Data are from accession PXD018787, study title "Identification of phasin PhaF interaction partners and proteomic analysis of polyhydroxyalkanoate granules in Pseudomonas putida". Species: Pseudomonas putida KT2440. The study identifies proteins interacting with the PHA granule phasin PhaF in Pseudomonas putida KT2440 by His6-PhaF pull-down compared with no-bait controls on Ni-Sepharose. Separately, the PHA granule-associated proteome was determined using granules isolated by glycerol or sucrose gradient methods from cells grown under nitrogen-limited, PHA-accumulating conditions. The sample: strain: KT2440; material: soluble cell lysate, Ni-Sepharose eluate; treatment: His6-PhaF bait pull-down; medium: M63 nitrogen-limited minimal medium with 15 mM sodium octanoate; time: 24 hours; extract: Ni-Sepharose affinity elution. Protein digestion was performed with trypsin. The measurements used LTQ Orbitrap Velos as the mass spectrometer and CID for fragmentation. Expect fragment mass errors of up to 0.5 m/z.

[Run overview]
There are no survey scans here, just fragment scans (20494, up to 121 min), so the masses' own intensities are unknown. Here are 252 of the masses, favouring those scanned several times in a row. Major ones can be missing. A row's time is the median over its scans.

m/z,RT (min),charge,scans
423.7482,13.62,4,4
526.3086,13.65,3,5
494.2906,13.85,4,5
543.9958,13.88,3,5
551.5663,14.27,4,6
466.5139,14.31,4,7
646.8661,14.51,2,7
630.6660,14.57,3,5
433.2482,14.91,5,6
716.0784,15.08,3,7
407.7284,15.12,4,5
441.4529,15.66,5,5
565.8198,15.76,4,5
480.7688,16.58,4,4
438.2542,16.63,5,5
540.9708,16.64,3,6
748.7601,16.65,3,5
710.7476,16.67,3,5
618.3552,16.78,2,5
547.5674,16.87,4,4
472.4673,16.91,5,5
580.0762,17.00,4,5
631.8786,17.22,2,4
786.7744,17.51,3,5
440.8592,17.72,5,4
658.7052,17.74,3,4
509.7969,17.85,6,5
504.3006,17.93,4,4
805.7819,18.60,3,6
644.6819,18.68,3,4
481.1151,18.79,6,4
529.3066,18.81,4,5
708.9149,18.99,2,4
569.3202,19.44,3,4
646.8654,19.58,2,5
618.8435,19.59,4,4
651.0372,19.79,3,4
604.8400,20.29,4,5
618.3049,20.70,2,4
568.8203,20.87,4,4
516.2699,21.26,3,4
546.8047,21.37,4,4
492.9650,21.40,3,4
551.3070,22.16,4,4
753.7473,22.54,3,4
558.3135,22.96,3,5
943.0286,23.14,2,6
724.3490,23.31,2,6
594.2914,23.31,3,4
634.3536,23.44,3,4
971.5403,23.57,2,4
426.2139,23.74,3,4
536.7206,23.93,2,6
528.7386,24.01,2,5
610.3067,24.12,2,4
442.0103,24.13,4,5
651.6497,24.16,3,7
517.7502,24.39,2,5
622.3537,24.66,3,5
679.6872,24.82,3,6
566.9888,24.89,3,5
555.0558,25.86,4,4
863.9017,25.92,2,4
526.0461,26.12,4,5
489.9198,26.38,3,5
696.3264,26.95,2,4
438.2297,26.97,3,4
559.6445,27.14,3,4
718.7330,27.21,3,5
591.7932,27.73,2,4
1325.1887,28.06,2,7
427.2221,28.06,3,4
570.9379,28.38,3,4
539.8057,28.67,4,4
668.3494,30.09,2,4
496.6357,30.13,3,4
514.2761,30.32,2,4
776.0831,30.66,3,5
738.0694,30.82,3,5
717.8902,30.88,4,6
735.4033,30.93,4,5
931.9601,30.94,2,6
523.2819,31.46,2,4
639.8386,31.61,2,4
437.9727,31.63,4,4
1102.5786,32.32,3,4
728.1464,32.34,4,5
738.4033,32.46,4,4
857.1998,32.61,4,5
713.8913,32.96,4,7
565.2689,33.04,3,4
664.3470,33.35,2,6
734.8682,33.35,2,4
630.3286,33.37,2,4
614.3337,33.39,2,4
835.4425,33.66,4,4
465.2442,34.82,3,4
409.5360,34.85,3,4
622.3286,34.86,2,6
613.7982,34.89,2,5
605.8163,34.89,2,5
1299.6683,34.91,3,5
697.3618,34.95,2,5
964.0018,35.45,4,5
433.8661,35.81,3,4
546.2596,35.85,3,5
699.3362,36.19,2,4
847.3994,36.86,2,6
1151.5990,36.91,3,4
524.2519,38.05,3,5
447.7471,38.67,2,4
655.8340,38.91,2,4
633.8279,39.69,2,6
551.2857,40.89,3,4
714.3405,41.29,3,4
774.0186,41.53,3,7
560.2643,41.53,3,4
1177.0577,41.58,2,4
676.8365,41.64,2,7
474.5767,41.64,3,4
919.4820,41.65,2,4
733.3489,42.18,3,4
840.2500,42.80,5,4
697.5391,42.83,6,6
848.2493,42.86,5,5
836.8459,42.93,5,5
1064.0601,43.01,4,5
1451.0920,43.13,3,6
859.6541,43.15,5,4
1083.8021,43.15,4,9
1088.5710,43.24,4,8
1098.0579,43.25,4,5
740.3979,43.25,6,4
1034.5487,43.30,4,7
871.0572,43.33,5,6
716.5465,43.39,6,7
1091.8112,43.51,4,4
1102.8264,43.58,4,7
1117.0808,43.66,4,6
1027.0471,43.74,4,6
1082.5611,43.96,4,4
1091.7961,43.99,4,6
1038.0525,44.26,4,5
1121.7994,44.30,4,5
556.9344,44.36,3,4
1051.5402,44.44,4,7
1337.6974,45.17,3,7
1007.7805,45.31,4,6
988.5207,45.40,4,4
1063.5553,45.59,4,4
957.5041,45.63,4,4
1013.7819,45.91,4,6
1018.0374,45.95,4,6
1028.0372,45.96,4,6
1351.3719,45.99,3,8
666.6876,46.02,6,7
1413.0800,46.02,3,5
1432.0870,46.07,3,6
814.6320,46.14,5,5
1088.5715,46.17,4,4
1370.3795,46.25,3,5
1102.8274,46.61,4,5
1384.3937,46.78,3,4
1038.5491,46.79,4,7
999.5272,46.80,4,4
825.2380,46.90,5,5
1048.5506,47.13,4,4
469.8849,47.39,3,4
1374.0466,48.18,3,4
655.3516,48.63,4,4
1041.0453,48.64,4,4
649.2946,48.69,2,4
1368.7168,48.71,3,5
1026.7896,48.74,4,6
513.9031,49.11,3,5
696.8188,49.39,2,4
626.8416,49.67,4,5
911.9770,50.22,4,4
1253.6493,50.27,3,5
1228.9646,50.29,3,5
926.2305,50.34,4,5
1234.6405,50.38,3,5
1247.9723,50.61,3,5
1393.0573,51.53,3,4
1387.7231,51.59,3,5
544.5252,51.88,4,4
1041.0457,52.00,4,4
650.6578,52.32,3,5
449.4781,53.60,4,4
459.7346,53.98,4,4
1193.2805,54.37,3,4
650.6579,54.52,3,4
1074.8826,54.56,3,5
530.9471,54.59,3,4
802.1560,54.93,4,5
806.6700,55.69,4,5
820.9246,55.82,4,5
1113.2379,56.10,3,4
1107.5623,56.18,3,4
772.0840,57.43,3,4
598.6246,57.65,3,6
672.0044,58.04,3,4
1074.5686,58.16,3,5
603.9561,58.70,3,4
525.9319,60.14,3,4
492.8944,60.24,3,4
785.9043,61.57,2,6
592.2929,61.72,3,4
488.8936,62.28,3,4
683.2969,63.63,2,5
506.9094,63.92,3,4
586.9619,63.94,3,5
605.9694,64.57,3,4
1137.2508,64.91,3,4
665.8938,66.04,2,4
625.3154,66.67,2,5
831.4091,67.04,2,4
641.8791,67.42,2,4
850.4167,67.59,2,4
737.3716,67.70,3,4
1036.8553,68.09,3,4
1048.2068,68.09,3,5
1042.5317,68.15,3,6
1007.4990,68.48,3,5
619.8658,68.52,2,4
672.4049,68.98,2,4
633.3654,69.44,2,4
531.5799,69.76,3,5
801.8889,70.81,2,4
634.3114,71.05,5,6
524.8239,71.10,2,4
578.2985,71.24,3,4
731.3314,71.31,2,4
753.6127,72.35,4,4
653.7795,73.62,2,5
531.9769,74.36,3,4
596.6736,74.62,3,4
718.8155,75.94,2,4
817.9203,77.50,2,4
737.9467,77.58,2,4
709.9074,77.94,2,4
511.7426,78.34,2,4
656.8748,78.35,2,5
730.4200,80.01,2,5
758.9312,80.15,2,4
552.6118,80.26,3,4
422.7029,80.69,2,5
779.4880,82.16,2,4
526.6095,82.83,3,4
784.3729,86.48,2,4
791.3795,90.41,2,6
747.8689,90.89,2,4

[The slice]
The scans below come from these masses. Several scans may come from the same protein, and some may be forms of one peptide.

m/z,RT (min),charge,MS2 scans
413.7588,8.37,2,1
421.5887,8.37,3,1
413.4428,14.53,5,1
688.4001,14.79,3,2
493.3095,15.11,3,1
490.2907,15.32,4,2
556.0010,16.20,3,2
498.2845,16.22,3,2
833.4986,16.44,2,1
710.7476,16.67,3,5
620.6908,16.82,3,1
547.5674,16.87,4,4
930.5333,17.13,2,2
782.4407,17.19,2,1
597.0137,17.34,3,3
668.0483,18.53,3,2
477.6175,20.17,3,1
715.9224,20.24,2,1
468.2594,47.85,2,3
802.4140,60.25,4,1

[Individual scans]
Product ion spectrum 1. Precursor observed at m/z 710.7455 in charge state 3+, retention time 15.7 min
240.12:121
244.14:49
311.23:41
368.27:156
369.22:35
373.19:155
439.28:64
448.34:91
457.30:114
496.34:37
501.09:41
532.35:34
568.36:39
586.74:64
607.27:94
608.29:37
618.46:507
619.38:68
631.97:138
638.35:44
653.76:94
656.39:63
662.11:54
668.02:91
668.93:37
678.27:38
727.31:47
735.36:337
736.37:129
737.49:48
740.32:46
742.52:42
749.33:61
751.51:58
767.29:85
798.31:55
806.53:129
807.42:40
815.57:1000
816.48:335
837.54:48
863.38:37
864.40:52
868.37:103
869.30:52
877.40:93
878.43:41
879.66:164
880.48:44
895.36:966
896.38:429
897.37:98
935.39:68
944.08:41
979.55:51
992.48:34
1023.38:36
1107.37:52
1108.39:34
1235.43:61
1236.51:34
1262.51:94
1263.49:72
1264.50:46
Fragment annotation: 457.30: y5; 656.39: y7; 727.31: y8; 798.31: y9; 895.36: y10; 448.34: y10^2+; 1262.51: y14; 631.97: y14^2+; 767.29: y17^2+; 815.57: y18^2+; 879.66: y19^2+; 944.08: y20^2+; 979.55: y21^2+; 244.14: b3; 373.19: b4; 501.09: b5; 740.32: b8; 868.37: b9; 1107.37: b12; 618.46: b13^2+; 837.54: b18^2+; 992.48: b22^2+; 869.30: b9 isotope; 896.38: y10 isotope; 1108.39: b12 isotope; 1263.49: y14 isotope
Best match: TAAEKPAAKPAAKPAAAKPAAAK
Confidence in the match: 0.99
From: Polyhydroxyalkanoate granule-associated protein GA2 (PP_5007, Q88D21)

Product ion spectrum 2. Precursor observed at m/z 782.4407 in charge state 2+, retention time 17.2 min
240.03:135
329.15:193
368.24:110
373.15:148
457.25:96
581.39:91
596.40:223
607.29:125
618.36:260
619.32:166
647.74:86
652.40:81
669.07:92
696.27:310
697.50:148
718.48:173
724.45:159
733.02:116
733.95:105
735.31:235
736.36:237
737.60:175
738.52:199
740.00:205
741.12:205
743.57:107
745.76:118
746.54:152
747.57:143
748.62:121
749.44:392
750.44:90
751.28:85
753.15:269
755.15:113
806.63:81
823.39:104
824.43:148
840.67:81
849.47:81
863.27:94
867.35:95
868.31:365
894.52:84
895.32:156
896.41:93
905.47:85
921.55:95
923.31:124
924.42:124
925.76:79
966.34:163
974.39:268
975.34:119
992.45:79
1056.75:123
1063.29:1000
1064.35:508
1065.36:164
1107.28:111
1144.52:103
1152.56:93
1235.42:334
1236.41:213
Against scan 1, the neutral mass is about 566.35 Da lighter. Shared peaks include that scan's b4, b8, b9 and b12. Moved by the same mass, divided by the ion's charge: scan 1's y10 to 329.15 (y4 here), y14 to 696.27 (y8 here), y19^2+ to 596.40 (y13^2+ here).
Fragment annotation: 329.15: y4; 457.25: y5; 696.27: y8; 824.43: y9; 895.32: y10; 966.34: y11; 1063.29: y12; 596.40: y13^2+; 373.15: b4; 669.07: b7; 740.00: b8; 868.31: b9; 1107.28: b12; 1235.42: b13; 896.41: y10 isotope; 1064.35: y12 isotope; 1236.41: b13 isotope
Best match: TAAEKPAAKPAAKPAAA
Confidence in the match: 0.99
From: Polyhydroxyalkanoate granule-associated protein GA2 (PP_5007, Q88D21)

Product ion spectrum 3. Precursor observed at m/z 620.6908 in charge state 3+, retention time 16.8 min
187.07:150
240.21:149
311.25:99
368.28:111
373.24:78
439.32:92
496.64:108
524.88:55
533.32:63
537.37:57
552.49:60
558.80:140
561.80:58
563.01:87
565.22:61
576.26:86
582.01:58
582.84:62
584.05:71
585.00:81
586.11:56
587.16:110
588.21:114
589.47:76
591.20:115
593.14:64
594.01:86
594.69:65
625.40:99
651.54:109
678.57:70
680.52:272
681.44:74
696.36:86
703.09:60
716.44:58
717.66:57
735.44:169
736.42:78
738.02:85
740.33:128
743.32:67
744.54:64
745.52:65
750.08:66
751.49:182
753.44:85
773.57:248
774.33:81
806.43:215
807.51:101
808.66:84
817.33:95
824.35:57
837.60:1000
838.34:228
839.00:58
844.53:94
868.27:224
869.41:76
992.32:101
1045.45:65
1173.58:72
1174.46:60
Compared with scan 1, this peptide measures about 270.16 Da lighter. Recurring here: scan 1's b4, b8, b9 and b18^2+. Shifted by that mass, divided by the ion's charge: that scan's y5 to 187.07 (y2 here), y10 to 625.40 (y7 here), y18^2+ to 680.52 (y15^2+ here), y21^2+ to 844.53 (y18^2+ here).
Fragment annotation: 187.07: y2; 625.40: y7; 753.44: y8; 824.35: y9; 680.52: y15^2+; 844.53: y18^2+; 587.16: y19^3+; 373.24: b4; 740.33: b8; 868.27: b9; 738.02: b16^2+; 773.57: b17^2+; 837.60: b18^2+; 558.80: b18^3+; 591.20: b19^3+; 806.43: y9-18; 496.64: y11^2+ or y16^3+; 807.51: y9-18 isotope; 869.41: b9 isotope
Best match: TAAEKPAAKPAAKPAAAKPA
Confidence in the match: 0.99
From: Polyhydroxyalkanoate granule-associated protein GA2 (PP_5007, Q88D21)

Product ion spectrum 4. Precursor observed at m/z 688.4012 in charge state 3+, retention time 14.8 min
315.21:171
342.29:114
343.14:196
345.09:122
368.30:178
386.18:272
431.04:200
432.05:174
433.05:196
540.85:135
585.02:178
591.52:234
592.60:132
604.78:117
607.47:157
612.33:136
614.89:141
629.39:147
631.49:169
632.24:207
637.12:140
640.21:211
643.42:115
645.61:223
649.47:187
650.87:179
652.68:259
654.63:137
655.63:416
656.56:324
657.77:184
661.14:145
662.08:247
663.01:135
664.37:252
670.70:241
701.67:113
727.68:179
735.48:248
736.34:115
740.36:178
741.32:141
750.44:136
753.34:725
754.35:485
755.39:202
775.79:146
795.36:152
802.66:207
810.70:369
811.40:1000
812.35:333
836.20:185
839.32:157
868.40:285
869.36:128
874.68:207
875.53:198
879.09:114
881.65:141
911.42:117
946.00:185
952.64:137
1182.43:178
Fragment annotation: 386.18: y4; 753.34: y8; 881.65: y9; 811.40: y17^2+; 946.00: y20^2+; 315.21: b4; 911.42: b10; 655.63: b14^2+; 775.79: b17^2+; 735.48: y8-18; 664.37: b8-18; 736.34: y8-18 isotope
Best match: TAAAKPAAKTAAEKPAAKPAAK
Confidence in the match: 0.99
From: Polyhydroxyalkanoate granule-associated protein GA2 (PP_5007, Q88D21)

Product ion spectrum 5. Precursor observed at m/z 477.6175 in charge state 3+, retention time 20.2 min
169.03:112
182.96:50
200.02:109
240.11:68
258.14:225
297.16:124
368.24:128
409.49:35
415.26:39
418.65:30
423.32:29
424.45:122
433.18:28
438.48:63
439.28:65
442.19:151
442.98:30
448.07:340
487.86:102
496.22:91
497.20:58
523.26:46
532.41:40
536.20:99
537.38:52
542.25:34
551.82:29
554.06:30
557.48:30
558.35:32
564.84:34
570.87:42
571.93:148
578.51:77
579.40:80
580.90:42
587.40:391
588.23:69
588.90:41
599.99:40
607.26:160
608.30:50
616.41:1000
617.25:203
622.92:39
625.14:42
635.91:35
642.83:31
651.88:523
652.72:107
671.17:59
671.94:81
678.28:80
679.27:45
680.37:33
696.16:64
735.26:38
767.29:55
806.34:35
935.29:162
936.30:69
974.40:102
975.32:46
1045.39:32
Fragment annotation: 448.07: y10^2+; 169.03: b2; 240.11: b3; 536.20: b6; 607.26: b7; 678.28: b8; 806.34: b9; 974.40: b11; 487.86: b11^2+; 523.26: b12^2+; 297.16: y3-18; 587.40: y13-18^2+; 679.27: b8 isotope; 975.32: b11 isotope
Best match: APAAKPAAKPAAAKAP
Confidence in the match: 0.98
From: Transcriptional regulator (Pput_0215, A5VWY0)

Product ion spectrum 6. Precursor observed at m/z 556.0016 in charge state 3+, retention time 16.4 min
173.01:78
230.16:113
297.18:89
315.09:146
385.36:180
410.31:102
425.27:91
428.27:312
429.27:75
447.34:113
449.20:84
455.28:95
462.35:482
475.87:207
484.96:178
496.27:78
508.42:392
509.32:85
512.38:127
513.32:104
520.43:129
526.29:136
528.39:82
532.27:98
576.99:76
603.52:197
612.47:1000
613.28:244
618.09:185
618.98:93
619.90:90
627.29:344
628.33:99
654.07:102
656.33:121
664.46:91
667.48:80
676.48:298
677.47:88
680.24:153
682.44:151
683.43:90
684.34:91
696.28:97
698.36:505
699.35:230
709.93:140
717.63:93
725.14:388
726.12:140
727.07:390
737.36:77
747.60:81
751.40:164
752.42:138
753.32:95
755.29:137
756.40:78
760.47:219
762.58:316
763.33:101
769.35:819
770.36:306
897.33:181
Fragment annotation: 428.27: y4; 627.29: y6; 698.36: y7; 528.39: y11^2+; 612.47: y13^2+; 676.48: y14^2+; 727.07: y15^2+; 762.58: y16^2+; 315.09: b4; 897.33: b10; 520.43: b12^2+; 725.14: b16^2+; 760.47: b17^2+; 475.87: b11-18^2+; 385.36: b9^2+ or y8^2+; 449.20: b10^2+ or y9^2+; 484.96: b11^2+ or y15^3+; 769.35: y8 or b9; 429.27: y4 isotope; 628.33: y6 isotope; 699.35: y7 isotope
Best match: AAATKPAASKAAAKPLAK
Confidence in the match: 0.99
From: Polyhydroxyalkanoate granule-associated protein GA2 (PP_5007, Q88D21)

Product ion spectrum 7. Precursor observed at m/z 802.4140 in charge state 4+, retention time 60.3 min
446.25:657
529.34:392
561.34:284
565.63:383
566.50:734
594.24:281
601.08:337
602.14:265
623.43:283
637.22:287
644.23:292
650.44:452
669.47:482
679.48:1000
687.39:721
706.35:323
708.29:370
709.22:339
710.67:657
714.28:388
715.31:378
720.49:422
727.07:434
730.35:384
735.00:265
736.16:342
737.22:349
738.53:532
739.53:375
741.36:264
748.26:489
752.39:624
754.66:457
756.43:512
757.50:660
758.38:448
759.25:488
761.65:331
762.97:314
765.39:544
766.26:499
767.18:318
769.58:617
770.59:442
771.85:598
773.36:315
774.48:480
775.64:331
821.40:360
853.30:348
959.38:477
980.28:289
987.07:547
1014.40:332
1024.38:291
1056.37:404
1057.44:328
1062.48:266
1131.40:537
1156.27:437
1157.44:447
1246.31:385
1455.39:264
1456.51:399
Fragment annotation: nothing assigned
Best match: none found

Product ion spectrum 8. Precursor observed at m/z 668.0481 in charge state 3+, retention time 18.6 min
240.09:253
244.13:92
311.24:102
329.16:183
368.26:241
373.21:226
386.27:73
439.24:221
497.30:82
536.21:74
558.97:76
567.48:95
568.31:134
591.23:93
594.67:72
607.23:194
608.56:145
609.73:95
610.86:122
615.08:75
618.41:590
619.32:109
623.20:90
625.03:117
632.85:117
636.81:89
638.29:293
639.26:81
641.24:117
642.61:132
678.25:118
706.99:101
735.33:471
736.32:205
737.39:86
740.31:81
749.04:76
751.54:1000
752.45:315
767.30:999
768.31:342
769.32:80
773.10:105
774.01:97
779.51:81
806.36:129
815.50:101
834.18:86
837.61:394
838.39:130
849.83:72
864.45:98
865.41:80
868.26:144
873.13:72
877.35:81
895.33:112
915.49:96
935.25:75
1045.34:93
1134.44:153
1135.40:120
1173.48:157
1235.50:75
Compared with scan 1, this peptide measures about 128.09 Da lighter. The peaks in common include scan 1's b3, b8, b9, b13^2+ and b18^2+. Shifted by that mass, divided by the ion's charge: that scan's y5 to 329.16 (y4 here), y10 to 767.30 (y9 here), y14 to 1134.44 (y13 here), y18^2+ to 751.54 (y17^2+ here), y19^2+ to 815.50 (y18^2+ here).
Fragment annotation: 329.16: y4; 767.30: y9; 895.33: y10; 1134.44: y13; 751.54: y17^2+; 815.50: y18^2+; 915.49: y20^2+; 610.86: y20^3+; 244.13: b3; 740.31: b8; 868.26: b9; 1235.50: b13; 618.41: b13^2+; 837.61: b18^2+; 591.23: b19^3+; 641.24: a7; 768.31: y9 isotope; 1135.40: y13 isotope
Best match: TAAEKPAAKPAAKPAAAKPAAA
Confidence in the match: 0.90
From: Polyhydroxyalkanoate granule-associated protein GA2 (PP_5007, Q88D21)

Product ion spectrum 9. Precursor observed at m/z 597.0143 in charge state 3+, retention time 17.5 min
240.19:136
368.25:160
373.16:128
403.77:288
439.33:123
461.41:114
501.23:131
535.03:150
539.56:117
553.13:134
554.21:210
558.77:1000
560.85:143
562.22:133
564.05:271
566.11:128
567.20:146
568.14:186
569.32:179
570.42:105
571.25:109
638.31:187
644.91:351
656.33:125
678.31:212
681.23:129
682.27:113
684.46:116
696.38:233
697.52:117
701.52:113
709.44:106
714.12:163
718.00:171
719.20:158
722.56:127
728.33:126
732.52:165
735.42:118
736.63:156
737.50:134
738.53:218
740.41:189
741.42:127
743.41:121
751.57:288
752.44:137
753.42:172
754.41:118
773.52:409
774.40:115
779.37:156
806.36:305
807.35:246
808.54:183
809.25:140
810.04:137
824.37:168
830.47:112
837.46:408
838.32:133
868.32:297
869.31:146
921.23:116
Against scan 3, the neutral mass is about 71.03 Da lighter. Recurring here: scan 3's b4, b8, b9, b18^2+ and b18^3+. Moved by the same mass, divided by the ion's charge: scan 3's y9 to 753.42 (y8 here), y15^2+ to 644.91 (y14^2+ here).
Fragment annotation: 753.42: y8; 824.37: y9; 461.41: y10^2+; 560.85: y12^2+; 644.91: y14^2+; 373.16: b4; 501.23: b5; 740.41: b8; 868.32: b9; 837.46: b18^2+; 558.77: b18^3+; 554.21: y6 or b12^2+; 773.52: y16^2+ or b17^2+; 869.31: b9 isotope
Best match: TAAEKPAAKPAAKPAAAKP
Confidence in the match: 0.99
From: Polyhydroxyalkanoate granule-associated protein GA2 (PP_5007, Q88D21)

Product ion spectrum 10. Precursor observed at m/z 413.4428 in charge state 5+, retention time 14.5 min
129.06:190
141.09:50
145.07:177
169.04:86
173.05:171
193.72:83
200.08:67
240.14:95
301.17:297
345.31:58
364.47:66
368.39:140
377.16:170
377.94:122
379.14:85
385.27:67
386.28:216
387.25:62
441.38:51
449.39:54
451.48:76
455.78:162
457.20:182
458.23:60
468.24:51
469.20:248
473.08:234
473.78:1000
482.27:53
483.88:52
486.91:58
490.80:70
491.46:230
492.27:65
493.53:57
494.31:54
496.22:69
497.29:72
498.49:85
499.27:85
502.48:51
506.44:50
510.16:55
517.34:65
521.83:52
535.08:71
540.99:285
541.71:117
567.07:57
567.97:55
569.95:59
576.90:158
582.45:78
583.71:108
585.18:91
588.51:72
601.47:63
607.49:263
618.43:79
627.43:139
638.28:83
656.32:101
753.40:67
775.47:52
The same neutral mass as scan 4, at another charge and at about the same time. Shared peaks include scan 4's b17^2+, y4 and y8.
Fragment annotation: 386.28: y4; 193.72: y4^2+; 585.18: y6; 656.32: y7; 753.40: y8; 377.16: y8^2+; 541.71: y11^2+; 576.90: y12^2+; 627.43: y13^2+; 607.49: y19^3+; 173.05: b2; 775.47: b17^2+; 129.06: y1-18; 200.08: y2-18; 496.22: y5-18; 638.28: y7-18; 145.07: a2 or y3^2+; 387.25: y4 isotope
Best match: TAAAKPAAKTAAEKPAAKPAAK
Confidence in the match: 0.99
From: Polyhydroxyalkanoate granule-associated protein GA2 (PP_5007, Q88D21)

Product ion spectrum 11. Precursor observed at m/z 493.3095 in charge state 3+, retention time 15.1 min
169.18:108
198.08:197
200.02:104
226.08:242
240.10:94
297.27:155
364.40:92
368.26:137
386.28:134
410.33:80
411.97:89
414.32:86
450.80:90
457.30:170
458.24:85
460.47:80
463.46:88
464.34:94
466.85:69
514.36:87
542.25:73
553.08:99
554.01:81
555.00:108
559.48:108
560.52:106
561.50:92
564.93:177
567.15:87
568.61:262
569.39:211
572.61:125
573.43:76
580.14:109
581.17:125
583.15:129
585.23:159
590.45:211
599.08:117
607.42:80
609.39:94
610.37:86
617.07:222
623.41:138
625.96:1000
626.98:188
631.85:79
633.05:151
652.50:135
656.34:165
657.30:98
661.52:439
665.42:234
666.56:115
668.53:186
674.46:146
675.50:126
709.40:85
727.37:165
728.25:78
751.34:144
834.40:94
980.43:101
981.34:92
Fragment annotation: 386.28: y4; 514.36: y5; 585.23: y6; 656.34: y7; 727.37: y8; 364.40: y8^2+; 633.05: y13^2+; 668.53: y14^2+; 623.41: b7; 751.34: b8; 411.97: b9^2+; 728.25: y8 isotope
Best match: AAAKPLAKAAAKPAAK
Confidence in the match: 0.99
From: Polyhydroxyalkanoate granule-associated protein GA2 (PP_5007, Q88D21)

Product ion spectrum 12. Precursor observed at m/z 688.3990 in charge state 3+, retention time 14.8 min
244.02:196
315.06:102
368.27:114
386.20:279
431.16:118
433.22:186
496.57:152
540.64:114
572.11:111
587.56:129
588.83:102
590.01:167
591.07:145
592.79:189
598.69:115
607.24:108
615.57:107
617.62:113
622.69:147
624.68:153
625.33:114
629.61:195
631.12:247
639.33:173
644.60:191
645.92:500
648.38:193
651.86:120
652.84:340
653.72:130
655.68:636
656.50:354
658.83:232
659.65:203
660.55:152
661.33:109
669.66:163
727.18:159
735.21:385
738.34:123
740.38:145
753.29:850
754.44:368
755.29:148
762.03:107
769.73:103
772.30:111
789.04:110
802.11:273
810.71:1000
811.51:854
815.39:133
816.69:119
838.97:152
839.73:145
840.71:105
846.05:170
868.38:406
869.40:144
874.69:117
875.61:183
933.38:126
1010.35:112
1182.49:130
The same precursor as scan 4 and at about the same time. Shared peaks include that scan's b4, b14^2+, y4 and y8.
Fragment annotation: 386.20: y4; 753.29: y8; 727.18: y15^2+; 244.02: b3; 315.06: b4; 1182.49: b13; 655.68: b14^2+; 740.38: b16^2+; 639.33: y7-17; 810.71: y17^2+ or b9; 754.44: y8 isotope
Best match: TAAAKPAAKTAAEKPAAKPAAK
Confidence in the match: 0.99
From: Polyhydroxyalkanoate granule-associated protein GA2 (PP_5007, Q88D21)

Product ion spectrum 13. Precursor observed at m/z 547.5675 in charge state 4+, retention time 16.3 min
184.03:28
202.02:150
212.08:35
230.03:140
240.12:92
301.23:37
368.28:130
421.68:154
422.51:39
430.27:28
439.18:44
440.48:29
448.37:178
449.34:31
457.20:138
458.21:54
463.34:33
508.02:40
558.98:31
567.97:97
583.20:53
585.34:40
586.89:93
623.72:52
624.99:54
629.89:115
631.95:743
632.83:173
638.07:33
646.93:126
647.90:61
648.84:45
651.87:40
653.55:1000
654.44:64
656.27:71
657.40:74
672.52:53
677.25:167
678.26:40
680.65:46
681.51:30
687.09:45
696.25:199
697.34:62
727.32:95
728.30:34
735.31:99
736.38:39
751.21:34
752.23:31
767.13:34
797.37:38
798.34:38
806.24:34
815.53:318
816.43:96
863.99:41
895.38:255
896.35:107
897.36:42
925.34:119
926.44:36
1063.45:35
Relative to scan 1, this peptide measures about 57.03 Da heavier. The peaks in common include scan 1's y5, y7, y8, y9, y10, y10^2+, y14^2+ and y18^2+. Moved by the same mass, divided by the ion's charge: that scan's b8 to 797.37, b9 to 925.34, b13^2+ to 646.93.
Fragment annotation: 457.20: y5; 585.34: y6; 656.27: y7; 727.32: y8; 798.34: y9; 895.38: y10; 448.37: y10^2+; 631.95: y14^2+; 421.68: y14^3+; 696.25: y15^2+; 815.53: y18^2+; 586.89: y19^3+; 629.89: y20^3+; 653.55: y21^3+; 677.25: y22^3+; 230.03: b2; 797.37: b8; 925.34: b9; 646.93: b13^2+; 439.18: y5-18; 212.08: b2-18; 202.02: a2; 458.21: y5 isotope; 728.30: y8 isotope; 896.35: y10 isotope; 926.44: b9 isotope
Best match: (+57.02)-TAAEKPAAKPAAKPAAAKPAAAK
Confidence in the match: 0.70
Other candidates: another sequence or form, probability 0.30
From: Polyhydroxyalkanoate granule-associated protein GA2 (PP_5007, Q88D21), if the peptide is right

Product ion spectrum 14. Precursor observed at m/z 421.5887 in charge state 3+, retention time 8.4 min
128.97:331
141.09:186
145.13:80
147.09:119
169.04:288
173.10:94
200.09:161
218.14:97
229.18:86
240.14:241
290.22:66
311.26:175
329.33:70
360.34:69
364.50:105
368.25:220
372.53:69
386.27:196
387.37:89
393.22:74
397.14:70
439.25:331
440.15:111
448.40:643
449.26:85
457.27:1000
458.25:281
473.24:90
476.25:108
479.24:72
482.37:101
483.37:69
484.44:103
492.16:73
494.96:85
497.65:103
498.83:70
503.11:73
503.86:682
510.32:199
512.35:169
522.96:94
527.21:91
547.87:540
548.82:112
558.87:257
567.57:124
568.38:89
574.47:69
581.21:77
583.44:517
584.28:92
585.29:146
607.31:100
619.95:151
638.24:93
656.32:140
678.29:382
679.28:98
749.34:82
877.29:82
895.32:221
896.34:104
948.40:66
Compared with scan 1, the neutral mass is about 867.47 Da lighter. Recurring here: scan 1's y5, y7 and y10^2+. Shifted by that mass, divided by the ion's charge: that scan's b12 to 240.14 (b3 here), b22^2+ to 558.87 (b13^2+ here).
Fragment annotation: 147.09: y1; 218.14: y2; 145.13: y3^2+; 360.34: y4; 457.27: y5; 229.18: y5^2+; 585.29: y6; 656.32: y7; 364.50: y8^2+; 448.40: y10^2+; 512.35: y11^2+; 547.87: y12^2+; 583.44: y13^2+; 169.04: b2; 240.14: b3; 368.25: b4; 607.31: b7; 678.29: b8; 558.87: b13^2+; 128.97: y1-18; 200.09: y2-18; 439.25: y5-18; 574.47: y13-18^2+; 141.09: a2; 458.25: y5 isotope; 679.28: b8 isotope
Best match: PAAKPAAAKPAAAK
Confidence in the match: 0.85
Other candidates: another sequence or form, probability 0.15

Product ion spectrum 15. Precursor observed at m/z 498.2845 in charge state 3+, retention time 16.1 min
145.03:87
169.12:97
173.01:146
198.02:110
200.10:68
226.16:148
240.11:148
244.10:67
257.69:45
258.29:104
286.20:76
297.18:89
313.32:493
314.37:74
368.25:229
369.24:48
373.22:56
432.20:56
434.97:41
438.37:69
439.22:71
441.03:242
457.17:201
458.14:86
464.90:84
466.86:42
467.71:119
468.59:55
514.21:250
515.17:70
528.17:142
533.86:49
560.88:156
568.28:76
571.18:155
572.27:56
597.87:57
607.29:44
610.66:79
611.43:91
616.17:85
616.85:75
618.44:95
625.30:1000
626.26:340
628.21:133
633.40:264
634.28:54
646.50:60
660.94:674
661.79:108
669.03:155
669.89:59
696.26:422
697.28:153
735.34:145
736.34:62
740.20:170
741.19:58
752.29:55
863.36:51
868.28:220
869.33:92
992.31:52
Compared with scan 2, the neutral mass is about 71.04 Da lighter. The peaks in common include that scan's b4, b8 and b9. Shifted by that mass, divided by the ion's charge: scan 2's y12 to 992.31 (y11 here), y13^2+ to 560.88 (y12^2+ here).
Fragment annotation: 457.17: y5; 528.17: y6; 313.32: y7^2+; 992.31: y11; 560.88: y12^2+; 660.94: y14^2+; 441.03: y14^3+; 696.26: y15^2+; 173.01: b2; 244.10: b3; 373.22: b4; 740.20: b8; 868.28: b9; 618.44: b13^2+; 240.11: y3-18; 607.29: y7-18; 145.03: a2; 625.30: y7 or y13^2+; 458.14: y5 isotope; 741.19: b8 isotope; 869.33: b9 isotope
Best match: TAAEKPAAKPAAKPAA
Confidence in the match: 0.99
From: Polyhydroxyalkanoate granule-associated protein GA2 (PP_5007, Q88D21)

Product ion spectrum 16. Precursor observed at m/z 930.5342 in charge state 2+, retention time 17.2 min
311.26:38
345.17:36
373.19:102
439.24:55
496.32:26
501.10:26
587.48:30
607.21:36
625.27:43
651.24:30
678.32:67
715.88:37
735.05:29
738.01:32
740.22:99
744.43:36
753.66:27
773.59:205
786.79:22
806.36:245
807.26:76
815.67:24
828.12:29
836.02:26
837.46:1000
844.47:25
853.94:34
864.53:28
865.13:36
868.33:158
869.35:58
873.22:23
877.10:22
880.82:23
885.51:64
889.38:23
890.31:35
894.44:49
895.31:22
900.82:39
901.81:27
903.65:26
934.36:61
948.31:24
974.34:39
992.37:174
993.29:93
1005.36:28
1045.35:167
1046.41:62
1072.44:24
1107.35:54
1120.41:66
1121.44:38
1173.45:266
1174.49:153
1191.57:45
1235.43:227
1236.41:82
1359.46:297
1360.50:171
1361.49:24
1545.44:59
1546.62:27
Same neutral mass as scan 3, at another charge and at about the same time. The peaks in common include scan 3's b4, b8, b9, b17^2+, b18^2+, y7 and y18^2+.
Fragment annotation: 625.27: y7; 992.37: y11; 1120.41: y12; 1191.57: y13; 1359.46: y15; 744.43: y16^2+; 844.47: y18^2+; 373.19: b4; 501.10: b5; 740.22: b8; 868.33: b9; 1107.35: b12; 1235.43: b13; 1545.44: b17; 773.59: b17^2+; 837.46: b18^2+; 607.21: y7-18; 806.36: y9-18; 974.34: y11-18; 1173.45: y13-18; 651.24: b7-18; 948.31: b10-17; 869.35: b9 isotope; 993.29: y11 isotope; 1121.44: y12 isotope; 1174.49: y13-18 isotope; 1236.41: b13 isotope; 1360.50: y15 isotope; 1546.62: b17 isotope
Best match: TAAEKPAAKPAAKPAAAKPA
Confidence in the match: 0.99
From: Polyhydroxyalkanoate granule-associated protein GA2 (PP_5007, Q88D21)

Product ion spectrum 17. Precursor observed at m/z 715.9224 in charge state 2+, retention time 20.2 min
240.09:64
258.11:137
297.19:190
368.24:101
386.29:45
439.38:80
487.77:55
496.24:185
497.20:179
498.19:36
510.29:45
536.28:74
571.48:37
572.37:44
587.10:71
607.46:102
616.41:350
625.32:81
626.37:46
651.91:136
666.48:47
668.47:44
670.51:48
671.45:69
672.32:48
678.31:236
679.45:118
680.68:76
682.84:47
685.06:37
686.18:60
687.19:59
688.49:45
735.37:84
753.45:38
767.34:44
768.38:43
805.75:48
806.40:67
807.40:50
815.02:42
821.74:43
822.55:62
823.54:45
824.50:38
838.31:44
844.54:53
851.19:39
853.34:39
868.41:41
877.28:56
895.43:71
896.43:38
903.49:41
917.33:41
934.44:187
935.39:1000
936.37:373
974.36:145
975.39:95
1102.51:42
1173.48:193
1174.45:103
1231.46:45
Same neutral mass as scan 5, in a different charge state and at about the same time. Recurring here: that scan's b3, b6, b7, b8, b9 and b11.
Fragment annotation: 386.29: y4; 625.32: y7; 753.45: y8; 895.43: y10; 240.09: b3; 536.28: b6; 607.46: b7; 678.31: b8; 806.40: b9; 903.49: b10; 974.36: b11; 297.19: y3-18; 368.24: y4-18; 510.29: y6-18; 735.37: y8-18; 679.45: b8 isotope; 896.43: y10 isotope; 975.39: b11 isotope
Best match: APAAKPAAKPAAAKAP
Confidence in the match: 0.99
From: Transcriptional regulator (Pput_0215, A5VWY0)

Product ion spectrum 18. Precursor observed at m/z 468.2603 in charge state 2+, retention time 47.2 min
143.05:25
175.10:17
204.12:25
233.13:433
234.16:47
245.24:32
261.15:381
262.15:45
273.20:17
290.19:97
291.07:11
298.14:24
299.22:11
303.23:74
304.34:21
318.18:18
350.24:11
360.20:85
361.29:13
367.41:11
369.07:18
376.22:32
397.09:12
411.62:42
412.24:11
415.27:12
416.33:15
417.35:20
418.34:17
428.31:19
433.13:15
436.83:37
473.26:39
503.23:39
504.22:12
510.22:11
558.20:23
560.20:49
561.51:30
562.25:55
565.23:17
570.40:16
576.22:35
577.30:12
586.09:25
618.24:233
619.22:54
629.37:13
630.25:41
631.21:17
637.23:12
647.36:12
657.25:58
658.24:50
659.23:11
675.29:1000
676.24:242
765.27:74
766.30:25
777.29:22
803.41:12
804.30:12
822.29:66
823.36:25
Fragment annotation: nothing assigned
Best match: no confident match

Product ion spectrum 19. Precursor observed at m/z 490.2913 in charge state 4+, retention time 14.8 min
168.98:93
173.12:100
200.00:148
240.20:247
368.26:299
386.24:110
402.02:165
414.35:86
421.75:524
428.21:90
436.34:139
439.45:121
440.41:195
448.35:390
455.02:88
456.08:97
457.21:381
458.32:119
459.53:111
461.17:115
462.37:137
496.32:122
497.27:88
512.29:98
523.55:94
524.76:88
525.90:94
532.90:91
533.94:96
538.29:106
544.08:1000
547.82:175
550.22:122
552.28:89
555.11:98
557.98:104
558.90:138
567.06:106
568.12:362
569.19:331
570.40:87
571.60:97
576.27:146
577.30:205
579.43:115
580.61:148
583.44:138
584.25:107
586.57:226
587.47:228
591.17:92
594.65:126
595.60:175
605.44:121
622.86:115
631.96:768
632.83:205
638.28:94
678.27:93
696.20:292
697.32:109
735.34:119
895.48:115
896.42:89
Against scan 1, this peptide measures about 172.08 Da lighter. The peaks in common include scan 1's y5, y10, y10^2+ and y14^2+. Shifted by that mass: that scan's b8 to 568.12 (b6 here).
Fragment annotation: 457.21: y5; 895.48: y10; 448.35: y10^2+; 512.29: y11^2+; 547.82: y12^2+; 583.44: y13^2+; 631.96: y14^2+; 421.75: y14^3+; 544.08: y18^3+; 568.12: b6; 580.61: b12^2+; 200.00: y2-18; 638.28: y7-18; 678.27: b7-18 or b15-18^2+; 696.20: b7 or y15^2+; 458.32: y5 isotope
Best match: AEKPAAKPAAKPAAAKPAAAK
Confidence in the match: 0.99
From: Polyhydroxyalkanoate granule-associated protein GA2 (PP_5007, Q88D21)

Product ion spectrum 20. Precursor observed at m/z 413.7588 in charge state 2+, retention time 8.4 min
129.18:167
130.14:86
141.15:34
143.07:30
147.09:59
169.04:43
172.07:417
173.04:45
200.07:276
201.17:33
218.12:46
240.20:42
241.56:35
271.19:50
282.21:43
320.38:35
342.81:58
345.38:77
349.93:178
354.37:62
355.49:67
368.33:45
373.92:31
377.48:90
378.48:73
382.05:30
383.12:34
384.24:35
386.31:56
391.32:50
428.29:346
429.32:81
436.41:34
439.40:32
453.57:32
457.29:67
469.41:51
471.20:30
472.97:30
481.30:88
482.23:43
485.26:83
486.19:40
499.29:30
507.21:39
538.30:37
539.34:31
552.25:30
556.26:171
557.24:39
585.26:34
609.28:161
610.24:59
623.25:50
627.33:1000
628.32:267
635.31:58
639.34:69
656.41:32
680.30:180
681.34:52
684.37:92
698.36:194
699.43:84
Against scan 6, this peptide measures about 839.48 Da lighter. Recurring here: that scan's y4, y6 and y7.
Fragment annotation: 147.09: y1; 218.12: y2; 428.29: y4; 556.26: y5; 627.33: y6; 698.36: y7; 349.93: y7^2+; 271.19: b3; 609.28: b6; 680.30: b7; 172.07: a2; 200.07: b2 or y2-18; 429.32: y4 isotope; 557.24: y5 isotope; 628.32: y6 isotope; 699.43: y7 isotope
Best match: (+57.02)-AAAKPLAK
Confidence in the match: 0.65
Other candidates: another sequence or form, probability 0.35
From: Polyhydroxyalkanoate granule-associated protein GA2 (PP_5007, Q88D21), if the peptide is right

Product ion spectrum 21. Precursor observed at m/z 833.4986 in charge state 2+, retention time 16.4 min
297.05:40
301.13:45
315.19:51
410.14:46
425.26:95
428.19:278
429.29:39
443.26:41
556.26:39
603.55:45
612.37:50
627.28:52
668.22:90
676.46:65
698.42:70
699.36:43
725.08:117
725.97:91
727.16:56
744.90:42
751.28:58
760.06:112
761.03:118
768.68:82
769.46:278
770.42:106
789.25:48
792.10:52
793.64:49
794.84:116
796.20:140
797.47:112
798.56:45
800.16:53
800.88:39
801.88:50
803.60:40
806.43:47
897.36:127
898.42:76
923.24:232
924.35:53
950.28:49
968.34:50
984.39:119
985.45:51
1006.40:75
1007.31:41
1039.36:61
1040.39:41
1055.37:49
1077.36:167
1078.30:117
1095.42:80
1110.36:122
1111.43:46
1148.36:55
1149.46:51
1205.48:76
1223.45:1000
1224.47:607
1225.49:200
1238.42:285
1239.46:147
The same neutral mass as scan 6, at another charge and at about the same time. The peaks in common include that scan's y4, y6, y7, y13^2+ and y14^2+.
Fragment annotation: 428.19: y4; 556.26: y5; 627.28: y6; 698.42: y7; 984.39: y10; 1055.37: y11; 1223.45: y13; 612.37: y13^2+; 676.46: y14^2+; 968.34: b11; 1039.36: b12; 1110.36: b13; 1238.42: b14; 668.22: b15^2+; 410.14: y4-18; 1205.48: y13-18; 297.05: b4-18; 950.28: b11-18; 769.46: y8 or b9; 897.36: y9 or b10; 429.29: y4 isotope; 985.45: y10 isotope; 1040.39: b12 isotope; 1111.43: b13 isotope; 1224.47: y13 isotope; 1239.46: b14 isotope
Best match: AAATKPAASKAAAKPLAK
Confidence in the match: 0.99
From: Polyhydroxyalkanoate granule-associated protein GA2 (PP_5007, Q88D21)

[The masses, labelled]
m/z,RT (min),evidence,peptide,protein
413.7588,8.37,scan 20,(+57.02)-AAAKPLAK (uncertain),"Polyhydroxyalkanoate granule-associated protein GA2 (Q88D21), if the peptide is right"
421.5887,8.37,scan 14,PAAKPAAAKPAAAK,-
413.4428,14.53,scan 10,TAAAKPAAKTAAEKPAAKPAAK,Polyhydroxyalkanoate granule-associated protein GA2 (Q88D21)
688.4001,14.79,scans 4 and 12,TAAAKPAAKTAAEKPAAKPAAK,Polyhydroxyalkanoate granule-associated protein GA2 (Q88D21)
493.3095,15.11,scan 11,AAAKPLAKAAAKPAAK,Polyhydroxyalkanoate granule-associated protein GA2 (Q88D21)
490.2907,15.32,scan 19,AEKPAAKPAAKPAAAKPAAAK,Polyhydroxyalkanoate granule-associated protein GA2 (Q88D21)
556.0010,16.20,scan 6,AAATKPAASKAAAKPLAK,Polyhydroxyalkanoate granule-associated protein GA2 (Q88D21)
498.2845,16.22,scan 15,TAAEKPAAKPAAKPAA,Polyhydroxyalkanoate granule-associated protein GA2 (Q88D21)
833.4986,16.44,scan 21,AAATKPAASKAAAKPLAK,Polyhydroxyalkanoate granule-associated protein GA2 (Q88D21)
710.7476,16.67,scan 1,TAAEKPAAKPAAKPAAAKPAAAK,Polyhydroxyalkanoate granule-associated protein GA2 (Q88D21)
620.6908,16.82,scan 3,TAAEKPAAKPAAKPAAAKPA,Polyhydroxyalkanoate granule-associated protein GA2 (Q88D21)
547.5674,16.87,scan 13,(+57.02)-TAAEKPAAKPAAKPAAAKPAAAK (uncertain),"Polyhydroxyalkanoate granule-associated protein GA2 (Q88D21), if the peptide is right"
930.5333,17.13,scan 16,TAAEKPAAKPAAKPAAAKPA,Polyhydroxyalkanoate granule-associated protein GA2 (Q88D21)
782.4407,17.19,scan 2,TAAEKPAAKPAAKPAAA,Polyhydroxyalkanoate granule-associated protein GA2 (Q88D21)
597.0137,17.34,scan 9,TAAEKPAAKPAAKPAAAKP,Polyhydroxyalkanoate granule-associated protein GA2 (Q88D21)
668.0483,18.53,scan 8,TAAEKPAAKPAAKPAAAKPAAA,Polyhydroxyalkanoate granule-associated protein GA2 (Q88D21)
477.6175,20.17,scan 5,APAAKPAAKPAAAKAP,Transcriptional regulator (A5VWY0)
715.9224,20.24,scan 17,APAAKPAAKPAAAKAP,Transcriptional regulator (A5VWY0)
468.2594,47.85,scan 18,not assigned,-
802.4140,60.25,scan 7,not assigned,-

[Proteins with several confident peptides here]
- Scans 1, 2, 3, 4, 6, 8, 9, 10, 11, 12, 15, 16, 19 and 21: 10 peptides of Polyhydroxyalkanoate granule-associated protein GA2 (PP_5007, Q88D21). These scans cover residues 143-168 and 178-209 of its 261 residues. Scans 13 and 20 may belong here too.